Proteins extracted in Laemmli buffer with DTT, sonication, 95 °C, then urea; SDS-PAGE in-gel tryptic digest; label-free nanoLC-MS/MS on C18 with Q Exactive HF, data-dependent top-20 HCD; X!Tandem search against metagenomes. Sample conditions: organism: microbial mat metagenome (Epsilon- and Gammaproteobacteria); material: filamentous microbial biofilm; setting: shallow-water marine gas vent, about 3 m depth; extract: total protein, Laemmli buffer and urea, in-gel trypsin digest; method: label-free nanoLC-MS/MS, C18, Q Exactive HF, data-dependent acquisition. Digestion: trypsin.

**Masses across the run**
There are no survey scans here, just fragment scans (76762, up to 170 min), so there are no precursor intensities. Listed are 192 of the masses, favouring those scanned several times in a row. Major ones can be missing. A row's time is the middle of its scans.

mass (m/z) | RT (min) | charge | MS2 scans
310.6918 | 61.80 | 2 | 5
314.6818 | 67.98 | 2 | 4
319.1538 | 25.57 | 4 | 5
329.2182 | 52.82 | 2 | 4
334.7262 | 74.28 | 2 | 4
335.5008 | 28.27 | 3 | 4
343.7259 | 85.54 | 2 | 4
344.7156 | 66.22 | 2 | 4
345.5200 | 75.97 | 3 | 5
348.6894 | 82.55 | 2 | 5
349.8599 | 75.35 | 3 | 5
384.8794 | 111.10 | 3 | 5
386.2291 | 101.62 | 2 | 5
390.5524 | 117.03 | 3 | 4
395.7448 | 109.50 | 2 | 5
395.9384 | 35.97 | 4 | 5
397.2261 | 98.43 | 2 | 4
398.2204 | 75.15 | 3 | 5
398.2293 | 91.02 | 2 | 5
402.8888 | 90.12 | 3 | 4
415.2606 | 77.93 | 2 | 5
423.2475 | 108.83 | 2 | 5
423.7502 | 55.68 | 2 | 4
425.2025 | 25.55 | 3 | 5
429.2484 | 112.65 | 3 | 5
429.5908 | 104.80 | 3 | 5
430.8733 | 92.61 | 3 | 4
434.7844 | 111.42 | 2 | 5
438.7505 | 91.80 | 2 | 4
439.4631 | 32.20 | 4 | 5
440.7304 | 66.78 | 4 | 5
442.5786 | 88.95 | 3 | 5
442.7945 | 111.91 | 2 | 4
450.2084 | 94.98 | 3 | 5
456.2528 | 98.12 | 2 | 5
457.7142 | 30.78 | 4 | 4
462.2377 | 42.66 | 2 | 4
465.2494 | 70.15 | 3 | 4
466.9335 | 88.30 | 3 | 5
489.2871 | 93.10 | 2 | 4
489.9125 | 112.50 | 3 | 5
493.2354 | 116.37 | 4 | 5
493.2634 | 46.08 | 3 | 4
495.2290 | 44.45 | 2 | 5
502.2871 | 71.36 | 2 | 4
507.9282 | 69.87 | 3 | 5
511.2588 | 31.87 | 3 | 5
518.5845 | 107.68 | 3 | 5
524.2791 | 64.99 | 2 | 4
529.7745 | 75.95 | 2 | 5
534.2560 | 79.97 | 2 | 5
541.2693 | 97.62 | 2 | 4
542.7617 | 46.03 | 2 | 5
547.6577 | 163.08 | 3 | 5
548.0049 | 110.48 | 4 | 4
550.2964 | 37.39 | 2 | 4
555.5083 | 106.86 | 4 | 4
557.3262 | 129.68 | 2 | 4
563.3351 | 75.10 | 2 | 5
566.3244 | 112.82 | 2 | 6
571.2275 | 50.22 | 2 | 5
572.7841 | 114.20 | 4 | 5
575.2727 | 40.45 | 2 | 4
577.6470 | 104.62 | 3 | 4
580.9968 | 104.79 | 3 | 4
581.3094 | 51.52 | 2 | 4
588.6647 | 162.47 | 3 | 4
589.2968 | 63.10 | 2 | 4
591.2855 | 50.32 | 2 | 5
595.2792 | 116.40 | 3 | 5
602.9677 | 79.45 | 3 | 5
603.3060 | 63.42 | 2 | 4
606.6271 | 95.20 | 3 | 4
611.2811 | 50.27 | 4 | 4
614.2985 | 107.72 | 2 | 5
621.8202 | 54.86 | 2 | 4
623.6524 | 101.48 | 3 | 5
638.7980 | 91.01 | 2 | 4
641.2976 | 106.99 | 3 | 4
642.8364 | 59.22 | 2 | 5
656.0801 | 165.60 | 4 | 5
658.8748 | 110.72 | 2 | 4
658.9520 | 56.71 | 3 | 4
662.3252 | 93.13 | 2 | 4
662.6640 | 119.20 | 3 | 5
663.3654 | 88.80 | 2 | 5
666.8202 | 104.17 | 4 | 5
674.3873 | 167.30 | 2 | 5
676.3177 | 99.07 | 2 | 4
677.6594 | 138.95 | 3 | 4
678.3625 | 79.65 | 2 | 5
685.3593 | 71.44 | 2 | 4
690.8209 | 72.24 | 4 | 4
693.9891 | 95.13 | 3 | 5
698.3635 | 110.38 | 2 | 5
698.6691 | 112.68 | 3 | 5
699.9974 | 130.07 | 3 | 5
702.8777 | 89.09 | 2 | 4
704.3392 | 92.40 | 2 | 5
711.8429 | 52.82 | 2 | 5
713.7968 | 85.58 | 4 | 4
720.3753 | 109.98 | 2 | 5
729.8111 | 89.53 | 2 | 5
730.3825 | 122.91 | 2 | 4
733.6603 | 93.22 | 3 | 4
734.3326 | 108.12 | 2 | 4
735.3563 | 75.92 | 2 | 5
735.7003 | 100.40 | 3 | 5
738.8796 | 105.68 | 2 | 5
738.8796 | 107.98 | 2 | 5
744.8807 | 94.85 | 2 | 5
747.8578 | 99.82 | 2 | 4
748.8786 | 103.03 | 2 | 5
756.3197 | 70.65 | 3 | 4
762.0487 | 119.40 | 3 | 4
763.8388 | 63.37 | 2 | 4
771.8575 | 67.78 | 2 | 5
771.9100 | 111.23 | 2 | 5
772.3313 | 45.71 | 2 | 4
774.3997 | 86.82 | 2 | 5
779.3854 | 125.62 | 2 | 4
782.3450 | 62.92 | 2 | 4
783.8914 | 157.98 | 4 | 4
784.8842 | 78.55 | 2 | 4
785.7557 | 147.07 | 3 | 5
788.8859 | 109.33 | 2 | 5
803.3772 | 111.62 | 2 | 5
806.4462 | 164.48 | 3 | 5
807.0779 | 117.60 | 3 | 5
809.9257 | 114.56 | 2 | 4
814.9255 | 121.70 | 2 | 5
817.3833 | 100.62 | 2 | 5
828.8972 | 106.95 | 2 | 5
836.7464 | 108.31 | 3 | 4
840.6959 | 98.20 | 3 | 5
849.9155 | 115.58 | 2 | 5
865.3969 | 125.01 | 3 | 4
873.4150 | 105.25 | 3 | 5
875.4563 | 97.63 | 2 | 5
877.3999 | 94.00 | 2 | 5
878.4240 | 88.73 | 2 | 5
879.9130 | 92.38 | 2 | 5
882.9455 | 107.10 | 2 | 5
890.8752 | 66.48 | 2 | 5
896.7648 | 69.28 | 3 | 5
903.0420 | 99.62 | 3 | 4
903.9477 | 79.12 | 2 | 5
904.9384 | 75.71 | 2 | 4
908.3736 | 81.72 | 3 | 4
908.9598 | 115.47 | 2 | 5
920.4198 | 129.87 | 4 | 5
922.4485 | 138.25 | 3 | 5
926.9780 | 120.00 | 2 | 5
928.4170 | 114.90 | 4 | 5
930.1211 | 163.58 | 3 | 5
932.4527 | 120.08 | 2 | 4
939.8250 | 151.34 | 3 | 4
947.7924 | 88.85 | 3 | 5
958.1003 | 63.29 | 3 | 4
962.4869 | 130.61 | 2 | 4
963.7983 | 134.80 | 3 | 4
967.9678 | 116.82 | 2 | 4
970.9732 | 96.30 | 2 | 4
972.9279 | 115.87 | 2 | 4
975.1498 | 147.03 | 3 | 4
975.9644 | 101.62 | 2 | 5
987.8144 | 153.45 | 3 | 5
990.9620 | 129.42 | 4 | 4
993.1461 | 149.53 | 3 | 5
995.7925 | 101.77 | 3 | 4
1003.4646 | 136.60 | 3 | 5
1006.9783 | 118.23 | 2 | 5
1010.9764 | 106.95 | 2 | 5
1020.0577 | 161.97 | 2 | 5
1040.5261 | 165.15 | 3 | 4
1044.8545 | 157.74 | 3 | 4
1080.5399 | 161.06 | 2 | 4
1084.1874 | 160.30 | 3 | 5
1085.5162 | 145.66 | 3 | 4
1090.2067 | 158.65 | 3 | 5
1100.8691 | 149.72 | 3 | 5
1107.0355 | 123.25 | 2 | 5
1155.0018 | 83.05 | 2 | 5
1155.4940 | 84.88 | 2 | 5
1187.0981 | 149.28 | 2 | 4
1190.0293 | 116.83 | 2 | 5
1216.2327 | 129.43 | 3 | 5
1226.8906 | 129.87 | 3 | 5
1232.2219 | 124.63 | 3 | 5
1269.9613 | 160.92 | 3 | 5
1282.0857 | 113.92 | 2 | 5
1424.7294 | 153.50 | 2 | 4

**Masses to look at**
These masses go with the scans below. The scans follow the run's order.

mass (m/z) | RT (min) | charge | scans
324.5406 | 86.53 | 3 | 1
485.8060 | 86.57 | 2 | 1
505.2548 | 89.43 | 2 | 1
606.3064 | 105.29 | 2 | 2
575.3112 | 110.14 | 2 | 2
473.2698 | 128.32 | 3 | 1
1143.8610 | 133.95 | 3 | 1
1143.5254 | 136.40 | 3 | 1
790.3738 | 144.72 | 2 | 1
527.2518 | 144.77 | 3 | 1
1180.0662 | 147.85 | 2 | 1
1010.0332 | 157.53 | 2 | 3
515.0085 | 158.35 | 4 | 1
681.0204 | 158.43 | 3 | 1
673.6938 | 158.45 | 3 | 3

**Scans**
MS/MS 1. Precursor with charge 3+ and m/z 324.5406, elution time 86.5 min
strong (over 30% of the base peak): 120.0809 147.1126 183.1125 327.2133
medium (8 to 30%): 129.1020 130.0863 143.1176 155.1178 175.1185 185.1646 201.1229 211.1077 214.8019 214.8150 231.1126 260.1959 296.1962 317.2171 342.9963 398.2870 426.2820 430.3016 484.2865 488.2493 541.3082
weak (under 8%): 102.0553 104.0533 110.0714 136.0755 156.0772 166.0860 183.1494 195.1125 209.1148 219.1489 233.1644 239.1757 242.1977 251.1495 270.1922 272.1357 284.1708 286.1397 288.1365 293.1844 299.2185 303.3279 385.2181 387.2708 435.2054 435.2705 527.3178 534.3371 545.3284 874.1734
Annotation:
mz,ion
327.21,b3
147.11,y1
541.31,b5
129.10,y1-18
317.22,y3
398.29,a4
130.09,y1-17
426.28,b4
260.20,y2
430.30,y4
527.32,y5-18
545.33,y5
299.22,a3
286.14,int. DLG
270.19,b2
242.20,a2
Candidates, best first:
1. RLGVDLGLK selected as M+1, 0.99

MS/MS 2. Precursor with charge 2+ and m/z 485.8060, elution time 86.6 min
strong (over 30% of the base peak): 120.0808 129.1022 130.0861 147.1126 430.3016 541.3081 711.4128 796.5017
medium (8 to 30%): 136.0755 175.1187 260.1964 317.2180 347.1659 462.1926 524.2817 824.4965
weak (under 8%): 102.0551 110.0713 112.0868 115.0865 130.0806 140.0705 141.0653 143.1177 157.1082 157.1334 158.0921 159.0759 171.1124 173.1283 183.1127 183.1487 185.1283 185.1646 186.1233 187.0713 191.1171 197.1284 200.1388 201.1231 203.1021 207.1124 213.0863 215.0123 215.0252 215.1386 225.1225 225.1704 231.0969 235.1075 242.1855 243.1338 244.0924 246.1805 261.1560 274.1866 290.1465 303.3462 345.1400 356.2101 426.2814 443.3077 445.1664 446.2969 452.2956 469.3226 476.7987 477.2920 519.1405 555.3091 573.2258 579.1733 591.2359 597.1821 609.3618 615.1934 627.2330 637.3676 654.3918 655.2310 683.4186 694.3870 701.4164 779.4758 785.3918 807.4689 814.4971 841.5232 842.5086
Annotation:
mz,ion
541.31,b5
711.41,b7
147.11,y1
796.50,a8
129.10,y1-18
130.09,y1-17
430.30,y4
824.50,b8
260.20,y2
317.22,y3
524.28,b5-17
654.39,b6
477.29,precursor-17(2+)
683.42,a7
694.39,b7-17
476.80,precursor-18(2+)
701.42,y7
171.11,int. LG
143.12,int. LG-28
426.28,b4
242.19,y2-18
807.47,b8-17
356.21,b7(2+)
814.50,y8
637.37,b6-17
112.09,Imm-R-17
Candidates, best first:
1. RLGVDLGLK, 0.99

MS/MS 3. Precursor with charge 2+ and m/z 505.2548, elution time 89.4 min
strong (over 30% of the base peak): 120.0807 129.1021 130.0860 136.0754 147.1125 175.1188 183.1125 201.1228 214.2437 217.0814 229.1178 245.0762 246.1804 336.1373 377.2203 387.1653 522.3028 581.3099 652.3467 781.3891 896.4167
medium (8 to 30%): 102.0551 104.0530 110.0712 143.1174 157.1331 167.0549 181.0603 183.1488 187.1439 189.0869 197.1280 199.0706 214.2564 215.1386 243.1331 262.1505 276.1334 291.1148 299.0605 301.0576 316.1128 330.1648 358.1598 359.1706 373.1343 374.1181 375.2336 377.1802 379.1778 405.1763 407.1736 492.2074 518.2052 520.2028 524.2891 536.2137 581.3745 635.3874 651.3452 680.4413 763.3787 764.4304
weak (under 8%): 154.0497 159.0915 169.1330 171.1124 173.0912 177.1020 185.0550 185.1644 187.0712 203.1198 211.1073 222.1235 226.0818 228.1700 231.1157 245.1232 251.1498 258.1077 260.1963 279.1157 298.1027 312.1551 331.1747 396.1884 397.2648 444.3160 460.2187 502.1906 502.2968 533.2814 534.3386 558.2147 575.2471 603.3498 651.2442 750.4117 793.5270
Annotation:
mz,ion
896.42,y8
201.12,a2
229.12,b2
147.11,y1
129.10,y1-18
781.39,y7
120.08,Imm-F
652.35,y6
581.31,y5
246.18,y2
377.22,y3
130.09,y1-17
336.14,int. GFM
276.13,int. AGF
763.38,y7-18
102.06,Imm-E
407.17,int. AGFM
524.29,y4
358.16,b3
316.11,int. DEA
373.13,int. DEAG
330.16,a3
104.05,Imm-M
405.18,int. EAGF
258.11,int. EAG
211.11,b2-18
298.10,int. DEA-18
228.17,y2-18
Candidates, best first:
1. LDEAGFMVK, 0.99

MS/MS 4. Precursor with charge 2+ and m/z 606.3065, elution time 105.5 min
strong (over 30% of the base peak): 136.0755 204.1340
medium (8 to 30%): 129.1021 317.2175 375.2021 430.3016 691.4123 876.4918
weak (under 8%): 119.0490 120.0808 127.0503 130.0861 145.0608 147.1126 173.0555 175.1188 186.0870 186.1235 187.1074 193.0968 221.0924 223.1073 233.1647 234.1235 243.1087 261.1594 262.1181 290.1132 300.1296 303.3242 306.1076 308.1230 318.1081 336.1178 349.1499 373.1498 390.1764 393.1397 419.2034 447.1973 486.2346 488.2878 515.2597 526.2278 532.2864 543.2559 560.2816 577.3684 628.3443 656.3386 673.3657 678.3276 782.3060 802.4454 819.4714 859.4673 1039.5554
Annotation:
mz,ion
136.08,Imm-Y
204.13,y2
876.49,y8
317.22,y3
129.10,y1-18
430.30,y4
375.20,int. NFL
691.41,y6
186.12,y2-18
147.11,y1
193.10,int. GY-28
577.37,y5
447.20,int. GQNF
859.47,y8-17
130.09,y1-17
262.12,int. NF
336.12,b3
300.13,int. GQN
221.09,int. GY
120.08,Imm-F
819.47,y7
145.06,a2
187.11,y2-17
186.09,int. GQ
802.45,y7-17
261.16,int. FL
390.18,int. QNF
173.06,b2
393.14,b4
234.12,int. NF-28
318.11,b3-18
488.29,int. NFLI
1039.56,y9
308.12,a3
782.31,b7
233.16,int. FL-28
349.15,int. YGQ
243.11,int. QN
Candidates, best first:
1. DGYGQNFLIGK, 0.99

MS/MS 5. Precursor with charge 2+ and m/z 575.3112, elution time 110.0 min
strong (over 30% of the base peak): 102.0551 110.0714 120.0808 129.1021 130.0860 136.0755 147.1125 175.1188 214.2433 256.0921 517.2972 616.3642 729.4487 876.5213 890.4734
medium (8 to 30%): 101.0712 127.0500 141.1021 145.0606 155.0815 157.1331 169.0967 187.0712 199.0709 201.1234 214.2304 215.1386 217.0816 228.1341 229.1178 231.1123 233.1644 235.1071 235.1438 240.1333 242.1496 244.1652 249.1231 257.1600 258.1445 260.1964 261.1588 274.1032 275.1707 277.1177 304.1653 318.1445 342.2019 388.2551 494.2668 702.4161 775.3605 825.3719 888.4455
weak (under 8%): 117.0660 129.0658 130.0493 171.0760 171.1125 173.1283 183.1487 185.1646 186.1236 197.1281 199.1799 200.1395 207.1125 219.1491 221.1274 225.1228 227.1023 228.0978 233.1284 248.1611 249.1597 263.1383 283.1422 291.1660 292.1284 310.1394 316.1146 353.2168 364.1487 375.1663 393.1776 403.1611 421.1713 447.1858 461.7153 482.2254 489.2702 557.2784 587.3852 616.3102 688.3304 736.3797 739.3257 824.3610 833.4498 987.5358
Annotation:
mz,ion
120.08,Imm-F
616.36,y5
129.10,y1-18
256.09,b3-18
147.11,y1
729.45,y6
102.06,Imm-E
517.30,y4
130.09,y1-17
876.52,y7
127.05,b2-18
388.26,y3
258.14,y2-17
274.10,b3
275.17,y2
342.20,int. IVE
101.07,Imm-Q
145.06,b2
257.16,y2-18
117.07,a2
403.16,b4-18
421.17,b4
393.18,a4
489.27,int. EFIV
364.15,int. SEF
Candidates, best first:
1. GSEFIVELQK, 0.99

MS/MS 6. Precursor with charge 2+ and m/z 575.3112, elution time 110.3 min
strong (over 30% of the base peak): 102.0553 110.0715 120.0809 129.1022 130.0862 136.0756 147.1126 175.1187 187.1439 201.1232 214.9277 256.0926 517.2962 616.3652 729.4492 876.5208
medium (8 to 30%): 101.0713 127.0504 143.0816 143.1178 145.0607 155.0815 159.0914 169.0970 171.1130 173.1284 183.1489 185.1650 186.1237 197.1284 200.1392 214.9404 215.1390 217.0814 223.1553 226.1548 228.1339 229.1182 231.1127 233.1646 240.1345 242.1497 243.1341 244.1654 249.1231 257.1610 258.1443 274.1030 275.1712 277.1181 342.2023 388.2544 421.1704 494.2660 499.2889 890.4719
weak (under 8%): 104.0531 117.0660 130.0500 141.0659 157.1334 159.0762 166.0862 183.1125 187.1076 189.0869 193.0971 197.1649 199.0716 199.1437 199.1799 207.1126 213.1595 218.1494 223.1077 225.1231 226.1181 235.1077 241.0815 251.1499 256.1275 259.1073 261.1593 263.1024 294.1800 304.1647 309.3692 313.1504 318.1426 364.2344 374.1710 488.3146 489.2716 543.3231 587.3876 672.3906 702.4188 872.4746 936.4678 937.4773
Same precursor as scan 5 and at about the same time. The peaks in common include that scan's b4, y1, y2, y3, y4, y5, y6 and y7.
Annotation:
mz,ion
129.10,y1-18
120.08,Imm-F
616.37,y5
147.11,y1
729.45,y6
256.09,b3-18
517.30,y4
102.06,Imm-E
130.09,y1-17
876.52,y7
258.14,y2-17
274.10,b3
388.25,y3
127.05,b2-18
275.17,y2
342.20,int. IVE
145.06,b2
257.16,y2-18
421.17,b4
101.07,Imm-Q
499.29,y4-18
489.27,int. EFIV
117.07,a2
Candidates, best first:
1. GSEFIVELQK, 0.99

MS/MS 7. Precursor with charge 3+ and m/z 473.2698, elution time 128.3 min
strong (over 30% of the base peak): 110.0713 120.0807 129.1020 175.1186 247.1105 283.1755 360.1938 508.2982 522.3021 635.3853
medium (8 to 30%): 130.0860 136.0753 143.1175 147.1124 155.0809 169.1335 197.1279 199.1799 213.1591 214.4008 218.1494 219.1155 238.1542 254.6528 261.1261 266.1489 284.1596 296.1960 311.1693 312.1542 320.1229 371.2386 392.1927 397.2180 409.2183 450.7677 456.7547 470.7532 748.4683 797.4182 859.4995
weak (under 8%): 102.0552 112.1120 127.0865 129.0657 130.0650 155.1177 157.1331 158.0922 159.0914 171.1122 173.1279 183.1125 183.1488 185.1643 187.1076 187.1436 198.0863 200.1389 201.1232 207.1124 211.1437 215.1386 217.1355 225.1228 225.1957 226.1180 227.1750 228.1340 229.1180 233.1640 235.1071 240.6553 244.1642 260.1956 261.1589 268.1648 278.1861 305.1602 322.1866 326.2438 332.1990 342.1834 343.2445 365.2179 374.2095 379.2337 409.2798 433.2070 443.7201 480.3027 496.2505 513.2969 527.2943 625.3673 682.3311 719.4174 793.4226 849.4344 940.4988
Annotation: no ion series assigned
Candidates, best first: unidentified

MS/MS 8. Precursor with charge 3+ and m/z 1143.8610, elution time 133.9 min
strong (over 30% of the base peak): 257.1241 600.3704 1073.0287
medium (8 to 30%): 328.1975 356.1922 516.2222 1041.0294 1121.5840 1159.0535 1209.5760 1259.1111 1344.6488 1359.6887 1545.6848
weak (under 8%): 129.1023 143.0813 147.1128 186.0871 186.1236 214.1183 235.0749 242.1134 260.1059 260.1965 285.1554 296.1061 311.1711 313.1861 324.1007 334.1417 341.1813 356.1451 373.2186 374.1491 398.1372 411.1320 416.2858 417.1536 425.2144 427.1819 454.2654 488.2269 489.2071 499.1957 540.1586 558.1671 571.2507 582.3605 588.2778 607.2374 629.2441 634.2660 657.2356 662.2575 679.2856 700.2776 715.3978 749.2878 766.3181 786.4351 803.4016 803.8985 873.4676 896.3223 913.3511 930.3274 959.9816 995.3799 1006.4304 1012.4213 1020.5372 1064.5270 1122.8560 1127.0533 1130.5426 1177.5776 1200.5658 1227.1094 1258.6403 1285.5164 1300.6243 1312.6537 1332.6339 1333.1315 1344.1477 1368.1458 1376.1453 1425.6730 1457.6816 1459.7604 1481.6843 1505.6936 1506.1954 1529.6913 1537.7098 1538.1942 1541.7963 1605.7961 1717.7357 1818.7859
Annotation:
mz,ion
257.12,b3
356.19,b4
328.20,a4
1344.65,y13-17
516.22,b5
662.26,b6-17
260.20,y2
679.29,b6
499.20,b5-17
143.08,b2
147.11,y1
766.32,b7
488.23,a5
129.10,y1-18
749.29,b7-17
Candidates, best first:
1. AANVC[+57.0215]YSMVNGMPEEAIMVTHTFSADPSGTLK selected as M+1, 0.45
2. AANVC[+57.0215]YSMVN[+0.9840]GMPEEAIMVTHTFSADPSGTLK, 0.30
The extra dalton could be deamidation or an isotope peak.

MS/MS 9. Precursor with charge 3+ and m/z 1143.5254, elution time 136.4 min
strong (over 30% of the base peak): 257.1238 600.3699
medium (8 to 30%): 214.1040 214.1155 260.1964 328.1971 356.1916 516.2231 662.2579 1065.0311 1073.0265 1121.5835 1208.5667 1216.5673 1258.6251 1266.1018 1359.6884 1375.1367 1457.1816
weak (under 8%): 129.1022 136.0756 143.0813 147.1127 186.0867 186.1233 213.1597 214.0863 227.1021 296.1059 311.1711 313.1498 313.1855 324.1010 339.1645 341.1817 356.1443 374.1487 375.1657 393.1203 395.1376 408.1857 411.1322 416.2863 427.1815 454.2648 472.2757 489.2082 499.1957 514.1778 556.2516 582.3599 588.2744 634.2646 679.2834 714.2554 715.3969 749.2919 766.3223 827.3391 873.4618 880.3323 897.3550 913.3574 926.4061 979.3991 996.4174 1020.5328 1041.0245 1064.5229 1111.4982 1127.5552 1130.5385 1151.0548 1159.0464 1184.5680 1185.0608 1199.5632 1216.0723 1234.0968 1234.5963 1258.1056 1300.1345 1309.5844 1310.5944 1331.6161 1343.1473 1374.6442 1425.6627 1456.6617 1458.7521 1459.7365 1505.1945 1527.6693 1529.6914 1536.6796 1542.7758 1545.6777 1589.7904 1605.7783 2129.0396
Annotation:
mz,ion
257.12,b3
356.19,b4
328.20,a4
1208.57,y23-17(2+)
516.22,b5
1457.18,y27(2+)
260.20,y2
662.26,b6-17
1151.05,y22-18(2+)
499.20,b5-17
411.13,int. C[+57.0215]YS
143.08,b2
679.28,b6
766.32,b7
129.10,y1-18
427.18,int. PEEA
374.15,int. NVC[+57.0215]
147.11,y1
897.36,b8
1258.11,y24-17(2+)
393.12,int. C[+57.0215]YS-18
749.29,b7-17
136.08,Imm-Y
356.14,int. PEE
996.42,b9
339.16,b4-17
979.40,b9-17
880.33,b8-17
Candidates, best first:
1. AANVC[+57.0215]YSMVNGMPEEAIMVTHTFSADPSGTLK, 0.90

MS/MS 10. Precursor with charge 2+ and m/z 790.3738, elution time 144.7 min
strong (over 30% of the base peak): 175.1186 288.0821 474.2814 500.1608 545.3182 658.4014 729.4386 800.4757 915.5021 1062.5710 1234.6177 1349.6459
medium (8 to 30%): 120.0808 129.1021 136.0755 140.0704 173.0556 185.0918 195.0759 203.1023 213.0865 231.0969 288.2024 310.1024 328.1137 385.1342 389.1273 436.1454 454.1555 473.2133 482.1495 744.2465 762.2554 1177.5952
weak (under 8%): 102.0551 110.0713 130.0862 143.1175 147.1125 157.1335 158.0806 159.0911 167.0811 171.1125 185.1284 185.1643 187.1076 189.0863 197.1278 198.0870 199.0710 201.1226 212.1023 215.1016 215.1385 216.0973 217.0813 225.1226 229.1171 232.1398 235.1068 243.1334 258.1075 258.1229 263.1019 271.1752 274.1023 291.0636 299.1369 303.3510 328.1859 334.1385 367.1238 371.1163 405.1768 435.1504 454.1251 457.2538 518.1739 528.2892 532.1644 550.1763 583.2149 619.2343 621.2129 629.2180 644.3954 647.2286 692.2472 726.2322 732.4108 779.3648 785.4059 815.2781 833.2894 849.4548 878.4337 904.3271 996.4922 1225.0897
Annotation:
mz,ion
915.50,y8
800.48,y7
545.32,y4
1062.57,y9
729.44,y6
658.40,y5
500.16,b5-18
288.08,int. DGD
474.28,y3
175.12,y1
1234.62,y11
1349.65,y12
385.13,b4-18
213.09,b2-18
120.08,Imm-F
288.20,y2
1177.60,y10
203.10,a2
328.11,b3-18
762.26,b7-18
389.13,int. TDGD
231.10,b2
173.06,int. DG
102.06,a1
647.23,b6-18
833.29,b8-18
263.10,int. DF
217.08,int. TD
334.14,int. FDA
159.09,Imm-W
274.10,int. TDG
457.25,y3-17
518.17,b5
435.15,int. DGDF
271.18,y2-17
904.33,b9-18
199.07,int. TD-18
235.11,int. DF-28
189.09,int. TD-28
185.13,int. AI
528.29,y4-17
157.13,int. AI-28
258.12,int. AW
258.11,int. DAA
405.18,int. FDAA
Candidates, best first:
1. ETDGDFDAAIAWLR, 0.99

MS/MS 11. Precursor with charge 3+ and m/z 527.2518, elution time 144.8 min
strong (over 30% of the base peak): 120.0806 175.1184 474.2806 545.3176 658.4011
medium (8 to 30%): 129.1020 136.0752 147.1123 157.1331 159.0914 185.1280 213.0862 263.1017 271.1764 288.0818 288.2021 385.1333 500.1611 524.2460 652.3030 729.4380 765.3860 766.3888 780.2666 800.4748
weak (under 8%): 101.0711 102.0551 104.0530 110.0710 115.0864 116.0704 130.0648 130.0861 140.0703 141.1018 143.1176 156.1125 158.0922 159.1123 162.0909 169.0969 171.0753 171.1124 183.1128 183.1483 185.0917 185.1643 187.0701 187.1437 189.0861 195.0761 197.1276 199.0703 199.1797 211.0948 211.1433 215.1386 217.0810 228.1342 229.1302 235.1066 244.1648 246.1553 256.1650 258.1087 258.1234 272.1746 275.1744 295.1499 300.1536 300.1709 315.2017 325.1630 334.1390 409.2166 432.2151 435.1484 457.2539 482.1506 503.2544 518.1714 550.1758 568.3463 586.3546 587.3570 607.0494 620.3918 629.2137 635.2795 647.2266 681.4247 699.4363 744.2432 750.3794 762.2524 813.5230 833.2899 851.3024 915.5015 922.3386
Same neutral mass as scan 10, at another charge and at about the same time. The peaks in common include scan 10's y1, y2, y3, y4, y5, y6, y7 and y8.
Annotation:
mz,ion
545.32,y4
658.40,y5
474.28,y3
120.08,Imm-F
175.12,y1
500.16,b5-18
729.44,y6
157.13,int. AI-28
159.09,Imm-W
288.08,int. DGD
288.20,y2
780.27,b7
271.18,y2-17
385.13,b4-18
800.47,y7
263.10,int. DF
213.09,b2-18
185.13,int. AI
833.29,b8-18
647.23,b6-18
518.17,b5
158.09,y1-17
258.12,int. AW
762.25,b7-18
217.08,int. TD
272.17,int. WL-28
435.15,int. DGDF
915.50,y8
235.11,int. DF-28
334.14,int. FDA
102.06,a1
229.13,y3-17(2+)
199.07,int. TD-18
189.09,int. TD-28
922.34,b9
187.07,int. DA
851.30,b8
457.25,y3-17
258.11,int. DAA
300.17,int. WL
256.17,int. AAI
Candidates, best first:
1. ETDGDFDAAIAWLR, 0.99

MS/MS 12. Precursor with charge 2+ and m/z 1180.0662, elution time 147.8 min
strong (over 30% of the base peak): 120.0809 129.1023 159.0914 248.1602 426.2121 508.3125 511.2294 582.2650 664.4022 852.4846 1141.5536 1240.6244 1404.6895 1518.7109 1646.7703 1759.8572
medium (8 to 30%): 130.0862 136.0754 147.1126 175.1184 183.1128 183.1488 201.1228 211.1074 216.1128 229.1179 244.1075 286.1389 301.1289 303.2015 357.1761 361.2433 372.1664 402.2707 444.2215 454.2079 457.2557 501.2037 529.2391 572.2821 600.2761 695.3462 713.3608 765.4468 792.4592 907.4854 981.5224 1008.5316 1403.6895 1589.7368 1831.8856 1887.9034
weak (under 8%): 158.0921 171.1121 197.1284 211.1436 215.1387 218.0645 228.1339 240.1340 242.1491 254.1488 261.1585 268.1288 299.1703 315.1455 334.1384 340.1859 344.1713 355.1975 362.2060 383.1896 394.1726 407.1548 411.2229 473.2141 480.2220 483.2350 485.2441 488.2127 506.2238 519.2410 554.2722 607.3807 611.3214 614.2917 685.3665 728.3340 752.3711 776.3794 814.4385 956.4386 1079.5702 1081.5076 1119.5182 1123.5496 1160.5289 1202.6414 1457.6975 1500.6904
Annotation:
mz,ion
1646.77,y15
1141.55,y10
508.31,y4
582.27,b6-18
511.23,b5-18
159.09,Imm-W
1518.71,y13
1240.62,y11
120.08,Imm-F
852.48,y8
664.40,y6
1759.86,y16
248.16,y2
129.10,y1-18
1404.69,y12 M+1
1403.69,y12
372.17,int. GWGA
1589.74,y14
136.08,Imm-Y
244.11,int. GW
361.24,y3
147.11,y1
201.12,a2
286.14,b3
600.28,b6
765.45,y7
713.36,b7
1887.90,y18
695.35,b7-18
454.21,b4-18
211.11,b2-18
229.12,b2
301.13,int. GWG
529.24,b5
357.18,int. LGAD
981.52,y9
216.11,int. GW-28
572.28,a6
130.09,y1-17
407.15,int. GADY
752.37,b8-18
242.15,int. GAL
315.15,int. WGA
1119.52,b11
197.13,int. LT-18
261.16,int. FL
1123.55,y10-18
685.37,a7
299.17,int. GALG
1500.69,y13-18
268.13,b3-18
607.38,y5
956.44,b10
215.14,int. LT
362.21,int. FLT
171.11,int. LG
Candidates, best first:
1. EVGWGALGADYVC[+57.0215]ESTGVFLTK, 0.99

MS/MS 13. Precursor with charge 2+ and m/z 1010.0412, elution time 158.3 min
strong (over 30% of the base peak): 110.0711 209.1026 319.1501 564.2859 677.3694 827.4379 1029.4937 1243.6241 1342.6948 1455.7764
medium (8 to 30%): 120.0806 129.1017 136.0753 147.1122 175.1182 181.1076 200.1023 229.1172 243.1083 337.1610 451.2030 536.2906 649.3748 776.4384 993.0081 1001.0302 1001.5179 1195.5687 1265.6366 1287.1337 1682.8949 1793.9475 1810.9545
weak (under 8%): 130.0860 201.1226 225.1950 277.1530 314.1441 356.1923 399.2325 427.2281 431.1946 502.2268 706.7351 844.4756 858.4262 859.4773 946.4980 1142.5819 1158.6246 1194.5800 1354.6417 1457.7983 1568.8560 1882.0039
Annotation:
mz,ion
209.10,b2
564.29,b5
1455.78,y12
1243.62,y10
1342.69,y11
319.15,b3-18
827.44,y6
110.07,Imm-H
677.37,b6
1029.49,y8
536.29,a5
181.11,a2
1001.03,precursor-18(2+)
136.08,Imm-Y
1810.95,y15
776.44,b7
120.08,Imm-F
451.20,b4
1001.52,precursor-17(2+)
175.12,y1
1682.89,y14
337.16,b3
200.10,int. AQ
649.37,a6
1793.95,y15-17
243.11,int. QN
1142.58,y9
1568.86,y13
427.23,int. AQNI
314.14,int. AQN
1882.00,y16
356.19,int. QNI
201.12,int. VT
859.48,b8-18
Candidates, best first:
1. HAQNIIVTISDYFLTQR, 0.99

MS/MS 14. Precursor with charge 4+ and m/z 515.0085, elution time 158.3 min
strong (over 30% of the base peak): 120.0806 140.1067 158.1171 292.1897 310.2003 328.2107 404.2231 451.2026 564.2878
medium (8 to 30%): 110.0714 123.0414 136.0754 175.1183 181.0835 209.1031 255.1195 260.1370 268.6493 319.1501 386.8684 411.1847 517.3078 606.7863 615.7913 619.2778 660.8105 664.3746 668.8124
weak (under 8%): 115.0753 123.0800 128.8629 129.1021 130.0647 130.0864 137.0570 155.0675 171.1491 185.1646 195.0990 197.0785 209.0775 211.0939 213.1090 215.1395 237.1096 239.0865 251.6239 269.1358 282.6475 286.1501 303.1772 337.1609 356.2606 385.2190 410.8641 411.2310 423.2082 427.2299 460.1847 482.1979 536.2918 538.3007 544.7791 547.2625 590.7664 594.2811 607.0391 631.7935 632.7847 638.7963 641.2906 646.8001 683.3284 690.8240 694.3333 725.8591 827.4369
Compared with scan 13, the neutral mass is about 37.94 Da heavier. Recurring here: that scan's b2, b3, b4, b5, y1 and y6.
Annotation:
mz,ion
451.20,b4
564.29,b5
120.08,Imm-F
404.22,y3
517.31,y4
136.08,Imm-Y
615.79,b11(2+)
175.12,y1
209.10,b2
606.79,b11-18(2+)
664.37,y5
319.15,b3-18
110.07,Imm-H
690.82,y11(2+)
337.16,b3
641.29,y10(2+)
423.21,a4
536.29,a5
590.77,y9(2+)
303.18,y2
827.44,y6
427.23,int. AQNI
482.20,y7-17(2+)
547.26,b5-17
286.15,y2-17
282.65,b5(2+)
Candidates, best first:
1. HAQNIIVTISDYFLTQR with a calcium ion in place of two protons (+37.947 Da) (unlocalised), 0.90

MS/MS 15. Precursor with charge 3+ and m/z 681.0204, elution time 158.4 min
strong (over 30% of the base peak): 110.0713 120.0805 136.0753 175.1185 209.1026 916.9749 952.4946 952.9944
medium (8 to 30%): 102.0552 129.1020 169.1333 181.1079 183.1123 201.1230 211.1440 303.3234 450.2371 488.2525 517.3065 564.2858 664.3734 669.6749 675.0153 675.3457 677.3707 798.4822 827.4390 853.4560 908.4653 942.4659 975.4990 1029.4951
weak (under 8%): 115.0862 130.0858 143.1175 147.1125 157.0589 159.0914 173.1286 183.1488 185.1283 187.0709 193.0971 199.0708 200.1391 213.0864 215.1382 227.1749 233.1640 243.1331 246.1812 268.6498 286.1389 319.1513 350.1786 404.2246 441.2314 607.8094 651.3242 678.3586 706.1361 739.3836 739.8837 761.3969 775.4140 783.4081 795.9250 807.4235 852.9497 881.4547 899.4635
Annotation: no ion series assigned
Candidates, best first: unidentified

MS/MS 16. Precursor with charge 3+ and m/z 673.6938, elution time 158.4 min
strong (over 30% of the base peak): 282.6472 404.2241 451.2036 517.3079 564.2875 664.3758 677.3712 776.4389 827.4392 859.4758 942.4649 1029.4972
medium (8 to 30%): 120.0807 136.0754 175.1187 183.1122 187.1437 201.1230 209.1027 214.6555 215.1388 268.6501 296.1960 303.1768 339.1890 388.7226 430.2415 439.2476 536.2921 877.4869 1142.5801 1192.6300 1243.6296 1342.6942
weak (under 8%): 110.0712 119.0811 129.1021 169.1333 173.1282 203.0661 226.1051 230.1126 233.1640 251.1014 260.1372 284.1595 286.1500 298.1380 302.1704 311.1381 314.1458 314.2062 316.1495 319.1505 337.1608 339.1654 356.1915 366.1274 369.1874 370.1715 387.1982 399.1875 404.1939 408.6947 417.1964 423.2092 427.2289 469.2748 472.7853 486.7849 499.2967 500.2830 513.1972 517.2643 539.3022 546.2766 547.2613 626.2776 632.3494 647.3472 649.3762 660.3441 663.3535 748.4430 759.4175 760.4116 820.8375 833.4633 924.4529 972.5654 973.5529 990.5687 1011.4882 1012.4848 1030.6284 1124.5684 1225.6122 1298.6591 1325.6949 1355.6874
The same neutral mass as scan 13, at another charge and at about the same time. The peaks in common include that scan's b6, b7, y1, y6, y8, y9, y10 and y11.
Annotation:
mz,ion
564.29,b5
1029.50,y8
677.37,b6
827.44,y6
664.38,y5
859.48,b8-18
942.46,y7
451.20,b4
776.44,b7
517.31,y4
404.22,y3
282.65,b5(2+)
339.19,b6(2+)
1243.63,y10
136.08,Imm-Y
187.14,int. TI-28
430.24,b8-18(2+)
175.12,y1
877.49,b8
1142.58,y9
296.20,int. IVT-18
439.25,b8(2+)
1342.69,y11
536.29,a5
303.18,y2
183.11,int. VT-18
201.12,int. VT
388.72,b7(2+)
120.08,Imm-F
215.14,int. TI
209.10,b2
1192.63,b11
387.20,y3-17
649.38,a6
286.15,y2-17
337.16,b3
1011.49,y8-18
486.78,b9-18(2+)
110.07,Imm-H
319.15,b3-18
173.13,int. VT-28
547.26,b5-17
427.23,int. AQNI
660.34,b6-17
302.17,int. TIS
230.11,int. TQ
203.07,int. SD
356.19,int. QNI
513.20,int. SDYF
366.13,int. SDY
748.44,a7
972.57,b9-18
298.14,int. ISD-18
546.28,b5-18
647.35,y5-17
1225.61,y10-18
539.30,b10(2+)
314.21,int. IVT
284.16,int. TIS-18
1355.69,b12
500.28,y4-17
417.20,int. TISD
990.57,b9
759.42,b7-17
423.21,a4
314.15,int. AQN
973.55,b9-17
469.27,int. QNII
311.14,int. YF
226.11,b4(2+)
924.45,y7-18
316.15,int. ISD
499.30,y4-18
1124.57,y9-18
Candidates, best first:
1. HAQNIIVTISDYFLTQR, 0.99

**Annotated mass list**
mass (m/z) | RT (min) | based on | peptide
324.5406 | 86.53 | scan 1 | RLGVDLGLK selected as M+1
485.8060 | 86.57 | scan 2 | RLGVDLGLK
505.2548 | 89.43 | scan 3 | LDEAGFMVK
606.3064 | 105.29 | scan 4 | DGYGQNFLIGK
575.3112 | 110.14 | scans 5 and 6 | GSEFIVELQK
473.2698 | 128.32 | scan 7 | unlabelled
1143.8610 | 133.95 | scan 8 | AANVC[+57.0215]YSMVNGMPEEAIMVTHTFSADPSGTLK selected as M+1 (only a guess)
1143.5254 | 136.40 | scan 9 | AANVC[+57.0215]YSMVNGMPEEAIMVTHTFSADPSGTLK
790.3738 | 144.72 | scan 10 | ETDGDFDAAIAWLR
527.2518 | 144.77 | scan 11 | ETDGDFDAAIAWLR
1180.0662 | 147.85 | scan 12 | EVGWGALGADYVC[+57.0215]ESTGVFLTK
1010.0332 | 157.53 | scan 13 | HAQNIIVTISDYFLTQR
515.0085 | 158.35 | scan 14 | HAQNIIVTISDYFLTQR + a calcium ion in place of two protons (+37.947 Da) (site open)
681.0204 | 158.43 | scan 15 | unlabelled
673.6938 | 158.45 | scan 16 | HAQNIIVTISDYFLTQR